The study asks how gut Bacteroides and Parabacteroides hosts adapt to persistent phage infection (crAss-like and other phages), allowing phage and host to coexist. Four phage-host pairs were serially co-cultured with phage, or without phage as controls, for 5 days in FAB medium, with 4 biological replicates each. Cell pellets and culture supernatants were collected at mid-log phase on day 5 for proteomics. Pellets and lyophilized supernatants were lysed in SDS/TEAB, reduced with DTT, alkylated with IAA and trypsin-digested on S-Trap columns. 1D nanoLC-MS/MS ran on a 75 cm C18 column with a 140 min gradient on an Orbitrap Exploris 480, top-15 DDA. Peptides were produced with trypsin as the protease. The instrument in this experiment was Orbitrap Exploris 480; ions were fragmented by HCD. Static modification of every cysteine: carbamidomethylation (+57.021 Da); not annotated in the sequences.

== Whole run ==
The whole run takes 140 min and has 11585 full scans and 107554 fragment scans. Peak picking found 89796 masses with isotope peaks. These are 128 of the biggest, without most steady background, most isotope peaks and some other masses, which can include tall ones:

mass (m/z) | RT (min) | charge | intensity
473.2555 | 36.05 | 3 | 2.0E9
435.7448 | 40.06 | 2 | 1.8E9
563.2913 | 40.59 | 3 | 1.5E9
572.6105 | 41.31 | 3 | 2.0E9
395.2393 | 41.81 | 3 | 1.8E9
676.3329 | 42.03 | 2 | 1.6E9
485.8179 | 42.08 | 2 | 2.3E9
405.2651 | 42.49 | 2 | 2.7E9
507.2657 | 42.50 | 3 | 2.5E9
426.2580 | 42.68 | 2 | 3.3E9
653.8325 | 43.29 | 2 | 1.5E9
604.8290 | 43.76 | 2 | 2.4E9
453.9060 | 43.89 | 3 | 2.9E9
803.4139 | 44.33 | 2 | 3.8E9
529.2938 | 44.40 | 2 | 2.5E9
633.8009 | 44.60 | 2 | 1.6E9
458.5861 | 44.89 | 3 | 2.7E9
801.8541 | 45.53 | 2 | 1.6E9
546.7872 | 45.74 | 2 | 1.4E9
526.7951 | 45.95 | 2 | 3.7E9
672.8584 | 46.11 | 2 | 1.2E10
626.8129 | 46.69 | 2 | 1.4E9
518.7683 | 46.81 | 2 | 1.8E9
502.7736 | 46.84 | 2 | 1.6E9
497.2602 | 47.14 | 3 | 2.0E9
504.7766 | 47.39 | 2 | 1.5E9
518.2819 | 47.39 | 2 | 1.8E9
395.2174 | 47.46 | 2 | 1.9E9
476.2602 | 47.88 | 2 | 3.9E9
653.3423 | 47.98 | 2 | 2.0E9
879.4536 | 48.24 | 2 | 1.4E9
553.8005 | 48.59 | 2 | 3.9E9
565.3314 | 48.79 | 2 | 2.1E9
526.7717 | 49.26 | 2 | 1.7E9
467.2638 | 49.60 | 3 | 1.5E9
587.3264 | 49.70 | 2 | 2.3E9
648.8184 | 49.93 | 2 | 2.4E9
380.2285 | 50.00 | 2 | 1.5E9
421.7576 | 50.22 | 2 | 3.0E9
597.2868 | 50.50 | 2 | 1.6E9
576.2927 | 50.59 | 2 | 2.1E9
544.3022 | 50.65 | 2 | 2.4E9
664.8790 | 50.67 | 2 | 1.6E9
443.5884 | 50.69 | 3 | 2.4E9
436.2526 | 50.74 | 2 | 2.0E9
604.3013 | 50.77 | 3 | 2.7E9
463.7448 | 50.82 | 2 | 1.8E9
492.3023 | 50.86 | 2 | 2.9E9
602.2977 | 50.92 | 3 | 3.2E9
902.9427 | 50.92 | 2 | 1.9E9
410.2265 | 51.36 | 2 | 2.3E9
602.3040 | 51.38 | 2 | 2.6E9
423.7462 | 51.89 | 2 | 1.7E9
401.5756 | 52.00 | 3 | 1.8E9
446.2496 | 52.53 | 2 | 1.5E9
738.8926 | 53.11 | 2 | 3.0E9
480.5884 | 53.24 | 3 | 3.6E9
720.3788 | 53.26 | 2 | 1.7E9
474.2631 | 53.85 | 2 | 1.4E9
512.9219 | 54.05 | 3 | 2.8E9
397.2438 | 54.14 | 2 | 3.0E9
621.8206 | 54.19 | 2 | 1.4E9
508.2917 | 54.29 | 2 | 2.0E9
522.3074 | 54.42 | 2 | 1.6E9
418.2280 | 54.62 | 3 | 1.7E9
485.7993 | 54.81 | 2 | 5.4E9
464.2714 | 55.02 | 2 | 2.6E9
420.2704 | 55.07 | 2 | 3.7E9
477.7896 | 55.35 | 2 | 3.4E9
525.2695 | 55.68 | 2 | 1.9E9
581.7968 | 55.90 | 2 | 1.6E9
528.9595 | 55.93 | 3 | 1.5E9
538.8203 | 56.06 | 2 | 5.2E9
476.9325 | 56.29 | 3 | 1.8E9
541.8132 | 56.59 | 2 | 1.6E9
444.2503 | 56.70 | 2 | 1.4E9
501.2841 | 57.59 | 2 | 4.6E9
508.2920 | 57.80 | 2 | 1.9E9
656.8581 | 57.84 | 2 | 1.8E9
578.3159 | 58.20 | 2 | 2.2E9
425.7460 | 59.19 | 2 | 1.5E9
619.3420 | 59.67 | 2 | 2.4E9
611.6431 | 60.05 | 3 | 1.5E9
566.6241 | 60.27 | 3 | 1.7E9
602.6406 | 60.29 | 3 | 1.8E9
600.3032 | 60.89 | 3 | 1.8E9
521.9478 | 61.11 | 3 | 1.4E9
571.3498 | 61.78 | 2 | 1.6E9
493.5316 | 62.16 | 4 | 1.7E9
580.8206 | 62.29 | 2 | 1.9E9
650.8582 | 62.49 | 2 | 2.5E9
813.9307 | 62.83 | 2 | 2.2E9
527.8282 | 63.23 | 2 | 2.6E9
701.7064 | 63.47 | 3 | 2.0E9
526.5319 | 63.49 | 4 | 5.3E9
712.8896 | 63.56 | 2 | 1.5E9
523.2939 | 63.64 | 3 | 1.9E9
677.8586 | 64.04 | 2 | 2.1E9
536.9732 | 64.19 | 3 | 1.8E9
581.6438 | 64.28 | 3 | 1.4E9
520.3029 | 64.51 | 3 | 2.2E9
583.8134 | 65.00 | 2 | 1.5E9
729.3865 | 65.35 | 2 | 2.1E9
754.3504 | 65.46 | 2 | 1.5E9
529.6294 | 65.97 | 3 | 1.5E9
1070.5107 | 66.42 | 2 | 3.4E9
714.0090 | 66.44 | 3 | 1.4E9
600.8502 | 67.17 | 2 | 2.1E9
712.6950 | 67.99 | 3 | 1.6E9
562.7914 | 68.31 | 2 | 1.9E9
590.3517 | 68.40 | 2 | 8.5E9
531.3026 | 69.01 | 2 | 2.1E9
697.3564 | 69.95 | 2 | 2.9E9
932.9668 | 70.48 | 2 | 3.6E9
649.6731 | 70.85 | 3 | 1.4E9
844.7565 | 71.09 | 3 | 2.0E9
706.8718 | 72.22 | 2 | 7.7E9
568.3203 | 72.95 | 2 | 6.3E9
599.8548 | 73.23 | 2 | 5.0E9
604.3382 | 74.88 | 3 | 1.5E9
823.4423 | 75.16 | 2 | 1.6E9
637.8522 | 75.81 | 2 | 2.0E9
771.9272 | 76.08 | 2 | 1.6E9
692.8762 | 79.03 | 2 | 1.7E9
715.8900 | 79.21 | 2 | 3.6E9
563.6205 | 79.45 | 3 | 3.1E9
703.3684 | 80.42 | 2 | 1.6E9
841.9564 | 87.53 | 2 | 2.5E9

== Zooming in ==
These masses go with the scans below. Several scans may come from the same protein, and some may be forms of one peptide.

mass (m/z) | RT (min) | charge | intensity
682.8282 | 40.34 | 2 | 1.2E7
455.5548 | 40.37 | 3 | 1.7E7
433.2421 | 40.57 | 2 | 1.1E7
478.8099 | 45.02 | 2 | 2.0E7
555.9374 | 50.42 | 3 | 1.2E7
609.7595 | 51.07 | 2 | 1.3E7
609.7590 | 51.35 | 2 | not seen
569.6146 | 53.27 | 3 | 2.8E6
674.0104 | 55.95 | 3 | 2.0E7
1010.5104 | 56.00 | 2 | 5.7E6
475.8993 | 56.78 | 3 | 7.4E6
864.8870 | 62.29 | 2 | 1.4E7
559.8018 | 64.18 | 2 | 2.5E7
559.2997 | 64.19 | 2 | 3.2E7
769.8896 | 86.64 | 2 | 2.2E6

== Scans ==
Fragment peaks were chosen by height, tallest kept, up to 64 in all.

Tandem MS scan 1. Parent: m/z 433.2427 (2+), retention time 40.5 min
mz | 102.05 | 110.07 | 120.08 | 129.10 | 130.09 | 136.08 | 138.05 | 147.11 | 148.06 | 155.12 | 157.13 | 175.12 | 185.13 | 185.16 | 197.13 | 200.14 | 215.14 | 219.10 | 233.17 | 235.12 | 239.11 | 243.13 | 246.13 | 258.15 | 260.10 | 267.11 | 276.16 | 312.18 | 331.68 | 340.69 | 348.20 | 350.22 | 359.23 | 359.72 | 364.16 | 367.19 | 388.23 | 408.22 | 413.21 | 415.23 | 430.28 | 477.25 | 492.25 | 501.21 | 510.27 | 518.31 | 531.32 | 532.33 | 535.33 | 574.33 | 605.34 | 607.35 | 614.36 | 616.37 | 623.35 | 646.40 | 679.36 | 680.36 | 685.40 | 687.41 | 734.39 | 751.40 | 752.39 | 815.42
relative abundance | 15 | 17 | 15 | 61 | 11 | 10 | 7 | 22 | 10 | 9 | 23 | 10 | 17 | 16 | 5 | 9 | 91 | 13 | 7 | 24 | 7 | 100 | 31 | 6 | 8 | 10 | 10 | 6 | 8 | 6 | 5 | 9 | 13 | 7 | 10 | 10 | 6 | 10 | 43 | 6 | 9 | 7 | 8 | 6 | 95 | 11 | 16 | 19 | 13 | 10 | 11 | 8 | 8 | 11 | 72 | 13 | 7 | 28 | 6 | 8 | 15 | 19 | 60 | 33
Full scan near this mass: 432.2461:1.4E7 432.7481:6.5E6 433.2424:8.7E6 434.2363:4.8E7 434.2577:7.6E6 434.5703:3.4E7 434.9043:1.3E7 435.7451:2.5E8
Peak assignments:
- 147.11: y1
- 276.16: y2
- 413.21: y3
- 510.27: y4
- 623.35: y5
- 312.18: y5^2
- 752.39: y6
- 243.13: b2
- 129.10: y1-18
- 130.09: y1-17
- 258.15: y2-18
- 492.25: y4-18
- 605.34: y5-18
- 734.39: y6-18
- 215.14: a2
- 235.12: PH internal
- 239.11: HE-28 internal
- 267.11: HE internal
- 348.20: IPH internal
- 364.16: PHE internal
- 477.25: EIPH internal
- 102.05: imm. E
- 110.07: imm. H
Assignment: LEIPHEK [about even, 50%]; LELPHEK [about even, 50%]
The I/L forms fit the peaks equally well.

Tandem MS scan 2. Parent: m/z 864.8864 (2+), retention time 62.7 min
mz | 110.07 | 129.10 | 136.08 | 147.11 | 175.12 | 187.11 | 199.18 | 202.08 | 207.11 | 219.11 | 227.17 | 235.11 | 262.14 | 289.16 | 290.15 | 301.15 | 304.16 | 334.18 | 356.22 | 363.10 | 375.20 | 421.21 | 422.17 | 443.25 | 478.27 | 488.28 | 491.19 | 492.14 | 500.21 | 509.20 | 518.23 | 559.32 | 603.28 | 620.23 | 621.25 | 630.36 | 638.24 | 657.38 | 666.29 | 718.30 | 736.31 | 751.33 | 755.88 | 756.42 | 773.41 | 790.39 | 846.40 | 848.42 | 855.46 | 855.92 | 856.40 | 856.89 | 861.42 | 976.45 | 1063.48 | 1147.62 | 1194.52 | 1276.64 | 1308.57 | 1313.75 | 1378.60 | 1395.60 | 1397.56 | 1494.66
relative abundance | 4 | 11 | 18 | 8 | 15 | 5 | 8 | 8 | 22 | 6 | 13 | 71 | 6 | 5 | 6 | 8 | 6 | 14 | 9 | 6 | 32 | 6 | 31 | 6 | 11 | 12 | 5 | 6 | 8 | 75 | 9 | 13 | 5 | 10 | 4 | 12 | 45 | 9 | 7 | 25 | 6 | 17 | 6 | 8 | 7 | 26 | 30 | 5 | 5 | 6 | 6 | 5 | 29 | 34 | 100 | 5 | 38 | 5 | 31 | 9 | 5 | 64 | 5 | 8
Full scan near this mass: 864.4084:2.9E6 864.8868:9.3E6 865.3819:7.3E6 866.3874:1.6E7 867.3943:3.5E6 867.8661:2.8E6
Peak assignments:
- 175.12: y1
- 304.16: y2
- 375.20: y3
- 488.28: y4
- 559.32: y5
- 630.36: y6
- 790.39: y7
- 861.42: y8
- 976.45: y9
- 1063.48: y10
- 1194.52: y11
- 1308.57: y12
- 1395.60: y13
- 1494.66: y14
- 235.11: b2
- 334.18: b3
- 421.21: b4
- 666.29: b6
- 518.23: b5-17
- 207.11: a2
- 187.11: VS internal
- 202.08: SN internal
- 301.15: VSN internal
- 136.08: imm. Y
Assignment: YAVSNMSDACAAIAER [almost certain, 99%]

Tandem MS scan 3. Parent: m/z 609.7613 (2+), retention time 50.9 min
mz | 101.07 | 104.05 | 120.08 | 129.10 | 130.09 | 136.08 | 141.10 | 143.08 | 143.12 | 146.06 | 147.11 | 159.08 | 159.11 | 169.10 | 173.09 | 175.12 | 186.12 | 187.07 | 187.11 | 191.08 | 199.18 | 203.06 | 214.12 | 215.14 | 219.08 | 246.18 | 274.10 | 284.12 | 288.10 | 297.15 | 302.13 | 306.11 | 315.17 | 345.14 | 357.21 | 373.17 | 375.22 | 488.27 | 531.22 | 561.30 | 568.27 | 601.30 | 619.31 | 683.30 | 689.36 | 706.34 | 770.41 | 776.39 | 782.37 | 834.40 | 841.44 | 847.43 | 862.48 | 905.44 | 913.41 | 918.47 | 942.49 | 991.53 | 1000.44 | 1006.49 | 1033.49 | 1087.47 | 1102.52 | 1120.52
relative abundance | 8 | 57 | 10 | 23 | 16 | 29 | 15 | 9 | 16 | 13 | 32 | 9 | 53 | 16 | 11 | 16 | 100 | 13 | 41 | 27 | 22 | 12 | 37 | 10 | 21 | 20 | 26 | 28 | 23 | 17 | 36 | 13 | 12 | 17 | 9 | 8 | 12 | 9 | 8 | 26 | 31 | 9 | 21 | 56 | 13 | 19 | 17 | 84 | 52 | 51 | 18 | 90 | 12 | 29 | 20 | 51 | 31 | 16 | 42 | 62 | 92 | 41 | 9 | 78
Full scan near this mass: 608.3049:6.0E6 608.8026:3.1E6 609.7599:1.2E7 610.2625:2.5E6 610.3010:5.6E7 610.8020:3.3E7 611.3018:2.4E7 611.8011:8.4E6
Peak assignments:
- 175.12: y1
- 568.27: y4
- 683.30: y5
- 782.37: y6
- 913.41: y7
- 1000.44: y8
- 1087.47: y9
- 219.08: b2
- 306.11: b3
- 288.10: b3-18
- 191.08: a2
- 104.05: imm. M
- 136.08: imm. Y
Assignment: MSSMVDYTER [almost certain, 99%]
Probably co-isolated: VSDAASQWEVK (2+), giving y1 147.11, b2 187.11, y2 246.18, b3 302.13, b4 373.17, y3 375.22, y4 561.30, y5 689.36, y6 776.39, y7 847.43, y8 918.47, y9 1033.49, y10 1120.52

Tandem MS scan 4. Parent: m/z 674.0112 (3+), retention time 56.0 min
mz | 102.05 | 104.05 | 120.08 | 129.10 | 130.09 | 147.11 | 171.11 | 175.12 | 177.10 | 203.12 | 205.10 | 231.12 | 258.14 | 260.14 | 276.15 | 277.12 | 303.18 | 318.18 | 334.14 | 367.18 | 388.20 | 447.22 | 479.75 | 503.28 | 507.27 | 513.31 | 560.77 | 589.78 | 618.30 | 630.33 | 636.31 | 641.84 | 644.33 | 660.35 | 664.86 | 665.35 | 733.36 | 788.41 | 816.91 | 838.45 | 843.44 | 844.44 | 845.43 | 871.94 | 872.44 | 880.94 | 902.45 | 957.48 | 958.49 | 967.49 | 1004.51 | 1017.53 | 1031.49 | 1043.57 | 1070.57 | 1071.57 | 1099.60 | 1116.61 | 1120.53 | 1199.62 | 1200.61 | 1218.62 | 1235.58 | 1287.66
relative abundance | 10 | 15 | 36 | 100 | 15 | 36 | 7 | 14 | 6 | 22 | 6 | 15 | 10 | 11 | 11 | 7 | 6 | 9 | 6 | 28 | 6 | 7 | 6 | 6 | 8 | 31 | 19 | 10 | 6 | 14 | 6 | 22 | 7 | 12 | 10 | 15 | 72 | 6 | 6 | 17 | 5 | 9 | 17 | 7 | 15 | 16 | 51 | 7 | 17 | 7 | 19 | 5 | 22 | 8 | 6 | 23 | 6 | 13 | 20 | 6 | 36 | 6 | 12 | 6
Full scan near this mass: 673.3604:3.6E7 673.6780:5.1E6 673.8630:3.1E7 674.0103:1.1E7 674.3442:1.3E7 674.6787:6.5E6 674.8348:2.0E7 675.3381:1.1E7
Peak assignments:
- 175.12: y1
- 507.27: y4
- 636.31: y5
- 733.36: y6
- 367.18: y6^2
- 1004.51: y9
- 816.91: y14^2
- 880.94: y15^2
- 630.33: y16^3
- 260.14: b2
- 388.20: b3
- 1287.66: b11
- 644.33: b11^2
- 618.30: y5-18
- 1099.60: y10-18
- 871.94: y15-18^2
- 872.44: y15-17^2
- 102.05: imm. E
- 104.05: imm. M
- 120.08: imm. F
Assignment: MKQEEEKLTGLPENAFR [highly likely, 90%]
Probably co-isolated: IGFEGGQM[Oxidation]PIQR (2+), giving b2 171.11, y2 303.18, b3 318.18, b4 447.22, y4 513.31, y5 660.35, y6 788.41, y7 845.43, y8 902.45, y9 1031.49, y11 1235.58

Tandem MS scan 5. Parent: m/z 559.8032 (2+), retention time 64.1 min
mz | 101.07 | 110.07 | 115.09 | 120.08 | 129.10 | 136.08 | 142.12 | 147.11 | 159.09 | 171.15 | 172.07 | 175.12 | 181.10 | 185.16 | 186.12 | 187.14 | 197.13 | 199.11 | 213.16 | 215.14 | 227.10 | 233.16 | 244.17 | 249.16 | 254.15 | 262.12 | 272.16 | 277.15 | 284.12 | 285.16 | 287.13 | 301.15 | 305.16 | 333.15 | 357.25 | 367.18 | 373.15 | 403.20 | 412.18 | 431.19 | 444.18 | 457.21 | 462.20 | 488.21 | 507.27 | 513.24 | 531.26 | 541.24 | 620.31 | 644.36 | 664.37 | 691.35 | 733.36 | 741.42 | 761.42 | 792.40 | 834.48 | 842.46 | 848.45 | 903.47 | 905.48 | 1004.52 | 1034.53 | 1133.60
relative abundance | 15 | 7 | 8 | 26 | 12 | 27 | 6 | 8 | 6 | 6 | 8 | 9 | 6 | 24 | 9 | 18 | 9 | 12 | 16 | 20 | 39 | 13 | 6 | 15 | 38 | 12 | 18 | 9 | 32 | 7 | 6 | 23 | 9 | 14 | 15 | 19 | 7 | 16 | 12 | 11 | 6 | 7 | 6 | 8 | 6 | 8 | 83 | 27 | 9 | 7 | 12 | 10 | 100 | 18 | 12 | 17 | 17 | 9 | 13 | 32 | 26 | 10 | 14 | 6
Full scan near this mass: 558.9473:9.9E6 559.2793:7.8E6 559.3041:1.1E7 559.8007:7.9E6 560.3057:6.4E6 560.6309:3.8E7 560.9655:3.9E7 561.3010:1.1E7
Peak assignments:
- 175.12: y1
- 507.27: y4
- 733.36: y6
- 367.18: y6^2
- 903.47: y8
- 1004.52: y9
- 215.14: b2
- 272.16: b3
- 305.16: y2-17
- 197.13: b2-18
- 254.15: b3-18
- 187.14: a2
- 244.17: a3
- 333.15: NAF internal
- 412.18: PENA internal
- 462.20: ENAF internal
- 120.08: imm. F
Assignment: LTGLPENAFR with an M+1 precursor [almost certain, 99%]

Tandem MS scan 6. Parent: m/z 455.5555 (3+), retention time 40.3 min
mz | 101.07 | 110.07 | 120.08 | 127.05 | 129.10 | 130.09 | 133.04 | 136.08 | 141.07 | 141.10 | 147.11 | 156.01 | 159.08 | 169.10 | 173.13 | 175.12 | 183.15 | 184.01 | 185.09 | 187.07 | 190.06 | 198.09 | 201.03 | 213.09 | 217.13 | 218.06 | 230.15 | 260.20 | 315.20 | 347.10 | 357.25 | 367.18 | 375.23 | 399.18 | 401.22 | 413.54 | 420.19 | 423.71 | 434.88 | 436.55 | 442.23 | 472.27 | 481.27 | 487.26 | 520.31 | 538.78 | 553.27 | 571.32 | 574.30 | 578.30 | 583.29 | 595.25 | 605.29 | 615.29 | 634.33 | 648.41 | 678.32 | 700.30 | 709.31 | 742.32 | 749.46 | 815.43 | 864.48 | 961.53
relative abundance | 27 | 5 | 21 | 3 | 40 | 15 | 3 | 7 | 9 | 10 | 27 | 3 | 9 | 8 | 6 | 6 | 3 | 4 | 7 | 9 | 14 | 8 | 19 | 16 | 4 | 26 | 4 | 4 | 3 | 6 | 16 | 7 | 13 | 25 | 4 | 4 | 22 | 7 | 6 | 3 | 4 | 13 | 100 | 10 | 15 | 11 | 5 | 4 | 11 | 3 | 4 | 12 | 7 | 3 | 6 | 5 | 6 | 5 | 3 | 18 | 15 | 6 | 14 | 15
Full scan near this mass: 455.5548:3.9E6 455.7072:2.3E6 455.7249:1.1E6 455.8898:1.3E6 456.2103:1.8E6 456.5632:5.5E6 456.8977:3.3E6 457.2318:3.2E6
Peak assignments:
- 147.11: y1
- 260.20: y2
- 357.25: y3
- 520.31: y4
- 648.41: y5
- 749.46: y6
- 375.23: y6^2
- 864.48: y7
- 961.53: y8
- 481.27: y8^2
- 538.78: y9^2
- 574.30: y10^2
- 436.55: y11^3
- 218.06: b2
- 129.10: y1-18
- 130.09: y1-17
- 472.27: y8-18^2
- 190.06: a2
- 159.08: AD-28 internal
- 185.09: DP-28 internal
- 187.07: AD internal
- 213.09: DP internal
- 230.15: TK internal
- 347.10: CAD internal
- 442.23: PDTK internal
- 605.29: PDTKY internal
- 133.04: imm. C(cam)
- 136.08: imm. Y
Assignment: GCADPDTKYPLK [almost certain, 99%]

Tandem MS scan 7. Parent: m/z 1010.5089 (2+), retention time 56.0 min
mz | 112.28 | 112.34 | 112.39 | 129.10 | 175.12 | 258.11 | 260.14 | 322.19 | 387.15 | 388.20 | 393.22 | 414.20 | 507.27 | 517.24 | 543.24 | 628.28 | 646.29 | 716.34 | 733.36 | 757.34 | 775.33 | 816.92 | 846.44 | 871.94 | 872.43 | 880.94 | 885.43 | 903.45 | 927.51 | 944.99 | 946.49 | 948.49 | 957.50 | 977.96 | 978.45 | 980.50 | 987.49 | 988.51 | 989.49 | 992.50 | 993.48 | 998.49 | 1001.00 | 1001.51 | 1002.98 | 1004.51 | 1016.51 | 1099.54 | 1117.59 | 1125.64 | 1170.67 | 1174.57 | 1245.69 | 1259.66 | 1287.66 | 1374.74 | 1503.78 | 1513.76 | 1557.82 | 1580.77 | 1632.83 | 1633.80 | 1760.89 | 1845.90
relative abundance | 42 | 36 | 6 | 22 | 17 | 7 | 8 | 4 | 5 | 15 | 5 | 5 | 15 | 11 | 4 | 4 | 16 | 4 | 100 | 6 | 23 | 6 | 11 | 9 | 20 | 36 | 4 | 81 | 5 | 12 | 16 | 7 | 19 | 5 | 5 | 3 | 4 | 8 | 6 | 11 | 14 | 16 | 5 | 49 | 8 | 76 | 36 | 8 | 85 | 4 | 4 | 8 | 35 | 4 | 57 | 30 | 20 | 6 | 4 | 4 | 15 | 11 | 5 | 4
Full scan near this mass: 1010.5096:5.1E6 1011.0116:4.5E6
Same neutral mass as scan 4, at another charge and at about the same time. The peaks in common include that scan's b3, b11, y1, y4, y6, y9, y14^2 and y15^2.
Peak assignments:
- 175.12: y1
- 322.19: y2
- 393.22: y3
- 507.27: y4
- 733.36: y6
- 846.44: y7
- 1004.51: y9
- 1245.69: y11
- 1374.74: y12
- 1503.78: y13
- 1632.83: y14
- 816.92: y14^2
- 1760.89: y15
- 880.94: y15^2
- 944.99: y16^2
- 260.14: b2
- 388.20: b3
- 517.24: b4
- 646.29: b5
- 775.33: b6
- 1016.51: b8
- 1174.57: b10
- 1287.66: b11
- 1513.76: b13
- 1845.90: b16
- 716.34: y6-17
- 987.49: y9-17
- 871.94: y15-18^2
- 872.43: y15-17^2
- 628.28: b5-18
- 1099.54: b9-18
- 988.51: a8
- 1259.66: a11
- 1001.51: precursor-18^2
- 258.11: QE internal
- 387.15: QEE internal
Assignment: MKQEEEKLTGLPENAFR [almost certain, 99%]

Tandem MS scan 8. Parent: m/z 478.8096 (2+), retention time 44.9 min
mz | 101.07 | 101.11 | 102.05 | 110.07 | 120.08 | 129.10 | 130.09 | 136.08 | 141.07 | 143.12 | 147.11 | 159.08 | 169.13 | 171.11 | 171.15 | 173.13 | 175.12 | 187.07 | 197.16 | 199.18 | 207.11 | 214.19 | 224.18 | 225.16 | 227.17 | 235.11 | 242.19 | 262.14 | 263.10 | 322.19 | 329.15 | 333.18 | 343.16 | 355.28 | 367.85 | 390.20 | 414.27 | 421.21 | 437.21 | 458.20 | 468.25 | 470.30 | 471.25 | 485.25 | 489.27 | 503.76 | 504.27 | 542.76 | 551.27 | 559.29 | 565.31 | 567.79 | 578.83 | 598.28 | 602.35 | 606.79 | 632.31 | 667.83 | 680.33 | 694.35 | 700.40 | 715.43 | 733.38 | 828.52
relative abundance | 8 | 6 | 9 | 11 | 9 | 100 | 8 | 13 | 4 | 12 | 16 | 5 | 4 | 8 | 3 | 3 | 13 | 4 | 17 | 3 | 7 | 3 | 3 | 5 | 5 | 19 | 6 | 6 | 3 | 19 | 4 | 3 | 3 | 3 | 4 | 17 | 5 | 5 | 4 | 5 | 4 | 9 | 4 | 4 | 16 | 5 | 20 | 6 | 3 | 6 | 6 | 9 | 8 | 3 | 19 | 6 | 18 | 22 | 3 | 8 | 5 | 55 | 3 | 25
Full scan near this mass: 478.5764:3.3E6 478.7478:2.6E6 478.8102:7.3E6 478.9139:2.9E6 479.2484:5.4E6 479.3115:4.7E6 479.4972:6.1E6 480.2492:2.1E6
Peak assignments:
- 147.11: y1
- 262.14: y2
- 333.18: y3
- 390.20: y4
- 489.27: y5
- 602.35: y6
- 715.43: y7
- 828.52: y8
- 242.19: b2
- 129.10: y1-18
- 130.09: y1-17
- 471.25: y5-18
- 224.18: b2-18
- 225.16: b2-17
- 101.11: a1
- 214.19: a2
- 470.30: precursor-17^2
- 343.16: VGAD internal
Assignment: KIILVGADK [more likely than not, 75%]; KIIIVGADK [less likely, 25%]
The I/L forms fit the peaks equally well.

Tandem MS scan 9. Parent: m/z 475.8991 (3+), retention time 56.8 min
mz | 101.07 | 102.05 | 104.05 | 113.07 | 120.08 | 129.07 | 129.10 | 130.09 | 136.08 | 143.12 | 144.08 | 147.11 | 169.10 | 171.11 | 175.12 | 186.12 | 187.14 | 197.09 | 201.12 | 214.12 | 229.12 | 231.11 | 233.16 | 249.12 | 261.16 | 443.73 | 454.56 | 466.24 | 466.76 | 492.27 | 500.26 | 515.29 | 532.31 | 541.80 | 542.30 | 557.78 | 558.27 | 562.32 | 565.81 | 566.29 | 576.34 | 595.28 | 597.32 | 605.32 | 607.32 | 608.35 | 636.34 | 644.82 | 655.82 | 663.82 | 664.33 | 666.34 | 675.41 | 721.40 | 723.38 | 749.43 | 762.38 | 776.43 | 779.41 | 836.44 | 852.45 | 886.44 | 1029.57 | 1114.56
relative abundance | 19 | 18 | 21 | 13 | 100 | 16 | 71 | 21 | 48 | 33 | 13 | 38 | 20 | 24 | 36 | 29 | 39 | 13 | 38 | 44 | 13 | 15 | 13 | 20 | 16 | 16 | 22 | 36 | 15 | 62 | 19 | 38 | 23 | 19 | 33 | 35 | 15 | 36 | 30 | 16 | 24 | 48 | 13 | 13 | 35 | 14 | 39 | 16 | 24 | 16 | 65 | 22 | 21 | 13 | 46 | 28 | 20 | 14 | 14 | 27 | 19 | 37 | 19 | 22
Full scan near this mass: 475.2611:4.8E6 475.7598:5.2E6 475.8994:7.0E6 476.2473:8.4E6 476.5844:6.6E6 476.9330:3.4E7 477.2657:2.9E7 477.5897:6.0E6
Peak assignments:
- 147.11: y1
- 532.31: y5
- 776.43: y7
- 663.82: y12^2
- 129.10: y1-18
- 130.09: y1-17
- 201.12: y2-17
- 515.29: y5-17
- 102.05: imm. E
- 104.05: imm. M
- 120.08: imm. F
Assignment: VCGFGEMLADKAK [highly likely, 90%]

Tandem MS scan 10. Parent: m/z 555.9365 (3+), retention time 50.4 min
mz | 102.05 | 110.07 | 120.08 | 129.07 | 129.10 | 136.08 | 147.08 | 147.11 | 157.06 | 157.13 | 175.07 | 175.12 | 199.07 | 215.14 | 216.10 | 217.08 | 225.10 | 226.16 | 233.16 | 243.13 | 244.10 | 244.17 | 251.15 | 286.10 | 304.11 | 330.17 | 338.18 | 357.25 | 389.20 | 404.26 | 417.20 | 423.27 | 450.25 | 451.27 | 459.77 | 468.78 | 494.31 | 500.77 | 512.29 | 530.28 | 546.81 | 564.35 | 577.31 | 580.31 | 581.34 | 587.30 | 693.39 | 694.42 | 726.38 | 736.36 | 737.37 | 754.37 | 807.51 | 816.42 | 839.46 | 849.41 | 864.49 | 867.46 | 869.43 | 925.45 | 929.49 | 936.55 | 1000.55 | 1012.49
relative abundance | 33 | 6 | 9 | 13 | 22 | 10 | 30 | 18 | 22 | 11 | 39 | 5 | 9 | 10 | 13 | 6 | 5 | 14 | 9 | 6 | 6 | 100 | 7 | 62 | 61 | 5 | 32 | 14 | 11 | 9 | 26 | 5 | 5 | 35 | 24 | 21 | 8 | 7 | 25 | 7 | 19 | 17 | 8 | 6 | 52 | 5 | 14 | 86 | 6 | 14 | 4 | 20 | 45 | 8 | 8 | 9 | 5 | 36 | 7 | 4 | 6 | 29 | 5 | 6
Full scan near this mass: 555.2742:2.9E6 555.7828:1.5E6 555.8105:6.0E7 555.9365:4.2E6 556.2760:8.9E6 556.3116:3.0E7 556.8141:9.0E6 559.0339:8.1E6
Peak assignments:
- 175.12: y1
- 450.25: y4
- 587.30: y5
- 816.42: y7
- 929.49: y8
- 1000.55: y9
- 500.77: y9^2
- 244.10: b2
- 216.10: a2
- 102.05: imm. E
- 110.07: imm. H
- 120.08: imm. F
- 136.08: imm. Y
Assignment: NEGTTYALTQHGFAR [highly likely, 90%]
Probably co-isolated: SSEILSHIPK (2+), giving y1 147.11, b2 175.07, y2 244.17, b3 304.11, y3 357.25, b4 417.20, y4 494.31, b5 530.28, y5 581.34, y6 694.42, b7 754.37, y7 807.51, b8 867.46, y8 936.55

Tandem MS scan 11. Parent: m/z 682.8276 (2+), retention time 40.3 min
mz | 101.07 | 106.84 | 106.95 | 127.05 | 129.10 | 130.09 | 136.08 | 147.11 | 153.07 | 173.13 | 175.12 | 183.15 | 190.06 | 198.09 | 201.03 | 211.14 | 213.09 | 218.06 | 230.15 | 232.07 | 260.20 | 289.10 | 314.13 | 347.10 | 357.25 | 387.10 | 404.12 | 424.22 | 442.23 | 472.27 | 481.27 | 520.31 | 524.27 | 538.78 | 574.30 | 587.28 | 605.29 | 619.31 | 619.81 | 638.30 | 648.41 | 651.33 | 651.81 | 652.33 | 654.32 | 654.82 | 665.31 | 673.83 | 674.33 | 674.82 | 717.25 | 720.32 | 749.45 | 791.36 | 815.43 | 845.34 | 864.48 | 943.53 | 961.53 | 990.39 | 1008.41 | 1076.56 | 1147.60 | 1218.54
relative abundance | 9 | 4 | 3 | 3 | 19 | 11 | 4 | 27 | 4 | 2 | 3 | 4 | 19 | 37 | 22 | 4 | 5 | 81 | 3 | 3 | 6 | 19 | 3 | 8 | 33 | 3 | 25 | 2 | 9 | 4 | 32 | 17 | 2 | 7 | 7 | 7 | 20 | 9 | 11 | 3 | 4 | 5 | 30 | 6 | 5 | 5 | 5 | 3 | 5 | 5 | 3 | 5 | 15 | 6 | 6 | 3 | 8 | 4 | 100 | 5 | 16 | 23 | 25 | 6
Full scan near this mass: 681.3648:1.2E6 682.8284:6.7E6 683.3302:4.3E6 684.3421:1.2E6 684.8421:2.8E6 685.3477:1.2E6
Same neutral mass as scan 6, in a different charge state and at about the same time. The peaks in common include scan 6's y4, y5, y6, y7, y8, y8^2, y9^2 and y10^2.
Peak assignments:
- 147.11: y1
- 260.20: y2
- 357.25: y3
- 520.31: y4
- 648.41: y5
- 749.45: y6
- 864.48: y7
- 961.53: y8
- 481.27: y8^2
- 1076.56: y9
- 538.78: y9^2
- 1147.60: y10
- 574.30: y10^2
- 654.32: y11^2
- 218.06: b2
- 289.10: b3
- 404.12: b4
- 717.25: b7
- 845.34: b8
- 1008.41: b9
- 1218.54: b11
- 129.10: y1-18
- 130.09: y1-17
- 943.53: y8-18
- 472.27: y8-18^2
- 990.39: b9-18
- 190.06: a2
- 673.83: precursor-18^2
- 183.15: PL-28 internal
- 211.14: PL internal
- 213.09: DP internal
- 230.15: TK internal
- 232.07: CA internal
- 314.13: PDT internal
- 347.10: CAD internal
- 442.23: PDTK internal
- 605.29: PDTKY internal
- 136.08: imm. Y
- 654.82: y11^2 iso1
Assignment: GCADPDTKYPLK [almost certain, 99%]

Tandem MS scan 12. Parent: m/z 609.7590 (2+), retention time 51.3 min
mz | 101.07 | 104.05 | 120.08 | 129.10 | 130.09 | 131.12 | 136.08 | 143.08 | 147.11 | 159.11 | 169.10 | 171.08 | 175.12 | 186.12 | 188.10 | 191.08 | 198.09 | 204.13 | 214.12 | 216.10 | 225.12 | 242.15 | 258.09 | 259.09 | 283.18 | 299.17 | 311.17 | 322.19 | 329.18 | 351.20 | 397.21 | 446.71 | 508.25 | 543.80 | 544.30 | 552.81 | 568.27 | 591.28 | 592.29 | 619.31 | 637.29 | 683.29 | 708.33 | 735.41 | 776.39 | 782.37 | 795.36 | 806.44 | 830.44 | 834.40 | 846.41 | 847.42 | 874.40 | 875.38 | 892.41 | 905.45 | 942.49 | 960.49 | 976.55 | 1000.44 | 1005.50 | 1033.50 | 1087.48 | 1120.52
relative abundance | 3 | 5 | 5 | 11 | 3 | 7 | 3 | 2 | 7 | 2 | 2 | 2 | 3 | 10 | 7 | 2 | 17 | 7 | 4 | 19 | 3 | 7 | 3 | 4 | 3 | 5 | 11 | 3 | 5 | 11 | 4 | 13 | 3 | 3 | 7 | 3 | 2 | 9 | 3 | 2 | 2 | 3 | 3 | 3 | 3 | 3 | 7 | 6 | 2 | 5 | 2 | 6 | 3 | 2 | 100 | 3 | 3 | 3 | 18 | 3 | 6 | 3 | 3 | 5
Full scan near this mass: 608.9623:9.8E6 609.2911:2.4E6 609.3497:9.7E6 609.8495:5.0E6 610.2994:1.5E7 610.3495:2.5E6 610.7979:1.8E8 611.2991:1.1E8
Same precursor as scan 3 and at about the same time. Shared peaks include scan 3's y1, y4, y5, y6, y8 and y9.
Peak assignments:
- 175.12: y1
- 568.27: y4
- 683.29: y5
- 782.37: y6
- 1000.44: y8
- 1087.48: y9
- 191.08: a2
- 104.05: imm. M
- 136.08: imm. Y
Assignment: MSSMVDYTER [highly likely, 90%]

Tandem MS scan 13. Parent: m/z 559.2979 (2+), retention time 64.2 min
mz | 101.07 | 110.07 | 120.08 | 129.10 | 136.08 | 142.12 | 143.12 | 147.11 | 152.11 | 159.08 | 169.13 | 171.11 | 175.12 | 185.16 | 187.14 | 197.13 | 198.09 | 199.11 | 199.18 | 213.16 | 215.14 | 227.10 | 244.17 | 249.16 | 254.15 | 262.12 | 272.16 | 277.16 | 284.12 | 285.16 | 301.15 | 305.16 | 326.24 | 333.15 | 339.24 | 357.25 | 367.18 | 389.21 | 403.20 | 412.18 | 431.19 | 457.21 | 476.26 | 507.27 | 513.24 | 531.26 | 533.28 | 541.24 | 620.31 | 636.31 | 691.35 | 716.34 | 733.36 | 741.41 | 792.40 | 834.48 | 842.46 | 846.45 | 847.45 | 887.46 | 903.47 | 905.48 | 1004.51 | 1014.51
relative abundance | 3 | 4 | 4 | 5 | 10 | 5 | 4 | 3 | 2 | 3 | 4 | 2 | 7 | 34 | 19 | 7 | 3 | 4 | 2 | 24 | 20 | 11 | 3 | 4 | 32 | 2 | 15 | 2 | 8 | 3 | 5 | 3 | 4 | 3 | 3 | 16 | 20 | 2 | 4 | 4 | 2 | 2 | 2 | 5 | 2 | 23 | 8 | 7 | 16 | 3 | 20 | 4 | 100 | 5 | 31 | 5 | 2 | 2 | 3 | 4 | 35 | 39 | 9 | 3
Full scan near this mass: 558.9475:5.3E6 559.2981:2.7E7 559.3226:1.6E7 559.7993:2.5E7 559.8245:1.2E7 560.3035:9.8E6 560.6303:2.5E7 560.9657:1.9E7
Relative to scan 7, the neutral mass is about 902.42 Da lighter. The peaks in common include that scan's y1, y4, y6, y7 and y9.
Peak assignments:
- 175.12: y1
- 507.27: y4
- 636.31: y5
- 733.36: y6
- 367.18: y6^2
- 846.45: y7
- 903.47: y8
- 1004.51: y9
- 215.14: b2
- 272.16: b3
- 305.16: y2-17
- 716.34: y6-17
- 197.13: b2-18
- 254.15: b3-18
- 187.14: a2
- 244.17: a3
- 143.12: GL-28 internal
- 159.08: TG internal
- 171.11: GL internal
- 199.11: PE-28 internal
- 227.10: PE internal
- 333.15: NAF internal
- 412.18: PENA internal
- 120.08: imm. F
- 847.45: y7 iso1
Assignment: LTGLPENAFR [highly likely, 90%]
Probably co-isolated: VILTASGGPFR (2+), giving b2 213.16, b3 326.24, y4 476.26, y5 533.28, y6 620.31, y7 691.35, y8 792.40, y9 905.48

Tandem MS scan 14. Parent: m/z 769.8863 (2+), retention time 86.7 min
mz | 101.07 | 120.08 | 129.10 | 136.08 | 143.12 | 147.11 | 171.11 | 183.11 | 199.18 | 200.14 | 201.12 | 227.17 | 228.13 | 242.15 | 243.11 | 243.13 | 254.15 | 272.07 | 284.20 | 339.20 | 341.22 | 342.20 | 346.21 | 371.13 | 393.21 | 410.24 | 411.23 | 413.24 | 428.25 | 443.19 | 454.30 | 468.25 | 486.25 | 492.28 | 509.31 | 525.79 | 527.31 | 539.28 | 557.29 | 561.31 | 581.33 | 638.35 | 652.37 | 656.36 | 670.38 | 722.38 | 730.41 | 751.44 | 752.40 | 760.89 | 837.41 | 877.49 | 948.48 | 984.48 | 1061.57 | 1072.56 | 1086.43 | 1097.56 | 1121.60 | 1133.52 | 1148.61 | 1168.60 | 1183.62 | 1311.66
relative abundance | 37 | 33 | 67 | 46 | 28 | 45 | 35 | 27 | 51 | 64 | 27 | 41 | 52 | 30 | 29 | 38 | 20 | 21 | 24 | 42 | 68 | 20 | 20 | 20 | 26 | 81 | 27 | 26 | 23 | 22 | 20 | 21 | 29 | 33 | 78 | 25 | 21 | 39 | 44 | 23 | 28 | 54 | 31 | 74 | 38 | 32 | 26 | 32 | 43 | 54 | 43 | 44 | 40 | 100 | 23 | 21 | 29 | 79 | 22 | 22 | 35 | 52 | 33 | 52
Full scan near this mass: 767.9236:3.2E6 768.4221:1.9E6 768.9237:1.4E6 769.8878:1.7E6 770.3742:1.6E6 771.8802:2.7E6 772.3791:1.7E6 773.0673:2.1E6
Peak assignments:
- 722.38: y6
- 837.41: y7
- 984.48: y8
- 1097.56: y9
- 1168.60: y10
- 243.11: b3
- 101.07: a2
- 120.08: imm. F
Assignment: AGNQALFDAVETFR [highly likely, 90%]

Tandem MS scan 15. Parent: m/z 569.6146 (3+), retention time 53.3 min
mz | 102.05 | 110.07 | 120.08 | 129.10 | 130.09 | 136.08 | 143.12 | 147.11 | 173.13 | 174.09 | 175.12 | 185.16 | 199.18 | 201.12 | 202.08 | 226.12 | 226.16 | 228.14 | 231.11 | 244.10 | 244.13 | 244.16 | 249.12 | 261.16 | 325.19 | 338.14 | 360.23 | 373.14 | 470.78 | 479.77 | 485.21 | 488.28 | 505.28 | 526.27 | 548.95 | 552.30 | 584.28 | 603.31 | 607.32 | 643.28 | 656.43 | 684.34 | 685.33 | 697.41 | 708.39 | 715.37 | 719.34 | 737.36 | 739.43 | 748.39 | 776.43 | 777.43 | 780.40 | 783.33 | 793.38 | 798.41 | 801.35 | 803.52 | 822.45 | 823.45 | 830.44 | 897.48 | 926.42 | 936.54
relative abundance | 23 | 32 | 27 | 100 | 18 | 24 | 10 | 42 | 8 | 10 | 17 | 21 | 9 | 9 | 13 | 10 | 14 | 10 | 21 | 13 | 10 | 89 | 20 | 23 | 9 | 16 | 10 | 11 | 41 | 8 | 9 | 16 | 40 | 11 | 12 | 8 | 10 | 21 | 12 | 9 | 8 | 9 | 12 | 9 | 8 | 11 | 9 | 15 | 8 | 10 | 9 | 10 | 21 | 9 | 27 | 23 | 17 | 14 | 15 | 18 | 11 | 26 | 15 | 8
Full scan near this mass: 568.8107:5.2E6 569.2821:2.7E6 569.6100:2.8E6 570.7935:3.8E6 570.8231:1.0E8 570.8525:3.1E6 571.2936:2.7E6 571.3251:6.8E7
Peak assignments:
- 147.11: y1
- 261.16: y2
- 360.23: y3
- 488.28: y5
- 603.31: y6
- 830.44: y8
- 479.77: y9^2
- 715.37: y13^2
- 526.27: y14^3
- 129.10: y1-18
- 130.09: y1-17
- 102.05: a1
- 249.12: a2
- 228.14: GAV internal
- 120.08: imm. F
Assignment: EFNEEVKNIDGAVNK with an M+1 precursor [highly likely, 90%]

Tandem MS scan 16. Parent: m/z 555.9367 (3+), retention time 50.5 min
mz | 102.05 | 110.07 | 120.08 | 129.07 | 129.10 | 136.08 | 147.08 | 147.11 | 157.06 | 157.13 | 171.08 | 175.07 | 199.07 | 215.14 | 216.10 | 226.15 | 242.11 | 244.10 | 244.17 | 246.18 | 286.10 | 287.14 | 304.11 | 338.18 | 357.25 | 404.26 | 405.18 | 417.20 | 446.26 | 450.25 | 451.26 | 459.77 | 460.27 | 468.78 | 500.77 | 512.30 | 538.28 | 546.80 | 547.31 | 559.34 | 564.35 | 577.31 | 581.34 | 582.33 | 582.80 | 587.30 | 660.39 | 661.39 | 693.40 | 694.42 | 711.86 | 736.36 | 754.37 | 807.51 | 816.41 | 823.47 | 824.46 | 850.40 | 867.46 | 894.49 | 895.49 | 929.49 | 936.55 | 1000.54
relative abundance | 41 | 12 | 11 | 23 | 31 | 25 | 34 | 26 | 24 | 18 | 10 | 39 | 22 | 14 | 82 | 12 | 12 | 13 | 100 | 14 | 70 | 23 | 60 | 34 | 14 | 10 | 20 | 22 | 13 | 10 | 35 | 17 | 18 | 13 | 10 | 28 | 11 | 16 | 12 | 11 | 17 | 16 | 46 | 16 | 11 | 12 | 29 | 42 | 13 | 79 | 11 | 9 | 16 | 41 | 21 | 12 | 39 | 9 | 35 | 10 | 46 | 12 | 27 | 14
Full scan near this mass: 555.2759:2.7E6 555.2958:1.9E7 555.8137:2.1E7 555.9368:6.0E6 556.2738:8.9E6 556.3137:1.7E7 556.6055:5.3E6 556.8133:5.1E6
Same precursor as scan 10 and at about the same time. The peaks in common include that scan's b2, y4, y5, y7, y8, y9 and y9^2.
Peak assignments:
- 450.25: y4
- 587.30: y5
- 816.41: y7
- 929.49: y8
- 1000.54: y9
- 500.77: y9^2
- 711.86: y13^2
- 244.10: b2
- 850.40: b8
- 216.10: a2
- 102.05: imm. E
- 110.07: imm. H
- 120.08: imm. F
- 136.08: imm. Y
Assignment: NEGTTYALTQHGFAR [highly likely, 90%]
Probably co-isolated: SSEILSHIPK (2+), giving y1 147.11, b2 175.07, y2 244.17, b3 304.11, y3 357.25, b4 417.20, y5 581.34, b7 754.37, y7 807.51, b8 867.46

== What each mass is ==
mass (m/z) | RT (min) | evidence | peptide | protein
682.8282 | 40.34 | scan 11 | GCADPDTKYPLK | Aldose 1-epimerase (A0A6N2VIF0)
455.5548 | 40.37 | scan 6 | GCADPDTKYPLK | Aldose 1-epimerase (A0A6N2VIF0)
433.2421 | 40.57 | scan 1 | LEIPHEK (I or L uncertain) | fabH
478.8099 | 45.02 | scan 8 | KIILVGADK (I or L uncertain) | fabH (or a close relative)
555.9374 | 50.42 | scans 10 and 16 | NEGTTYALTQHGFAR | Aldose 1-epimerase (A0A6N2VIF0)
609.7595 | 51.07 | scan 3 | MSSMVDYTER | fabH
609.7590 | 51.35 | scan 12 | MSSMVDYTER | fabH
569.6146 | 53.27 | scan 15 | EFNEEVKNIDGAVNK with an M+1 precursor | Tetratricopeptide repeat protein (A0A412P5Y6)
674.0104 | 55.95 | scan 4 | MKQEEEKLTGLPENAFR | OPT oligopeptide transporter protein (A0A6N2UHT5)
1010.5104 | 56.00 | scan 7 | MKQEEEKLTGLPENAFR | OPT oligopeptide transporter protein (A0A6N2UHT5)
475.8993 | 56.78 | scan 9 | VCGFGEMLADKAK | OPT oligopeptide transporter protein (A0A6N2UHT5)
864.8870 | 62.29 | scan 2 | YAVSNMSDACAAIAER | fabH
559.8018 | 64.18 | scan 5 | LTGLPENAFR with an M+1 precursor | OPT oligopeptide transporter protein (A0A6N2UHT5)
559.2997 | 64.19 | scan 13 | LTGLPENAFR | OPT oligopeptide transporter protein (A0A6N2UHT5)
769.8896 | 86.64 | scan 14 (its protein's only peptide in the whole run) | AGNQALFDAVETFR | Peptidase M75 (A0A412YG35) (rests on one peptide)

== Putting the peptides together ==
- Scans 1, 2, 3, 8 and 12: 4 peptides of Beta-ketoacyl-[acyl-carrier-protein] synthase III (fabH, A0A412XZ47, Bacteroides intestinalis). These scans cover residues 137-155, 227-242 and 270-276 of its 334 residues. 1 of the peptides could also come from a close relative.
- Scans 4, 5, 7, 9 and 13: 3 peptides of OPT oligopeptide transporter protein (BILFYP9_01974, A0A6N2UHT5, Bacteroides intestinalis). These scans cover residues 1-17 and 219-231 of its 663 residues.
- Scans 6, 10, 11 and 16: 2 peptides of Aldose 1-epimerase (BILFYP9_02613, A0A6N2VIF0, Bacteroides intestinalis). These scans cover residues 60-74 and 175-186 of its 290 residues.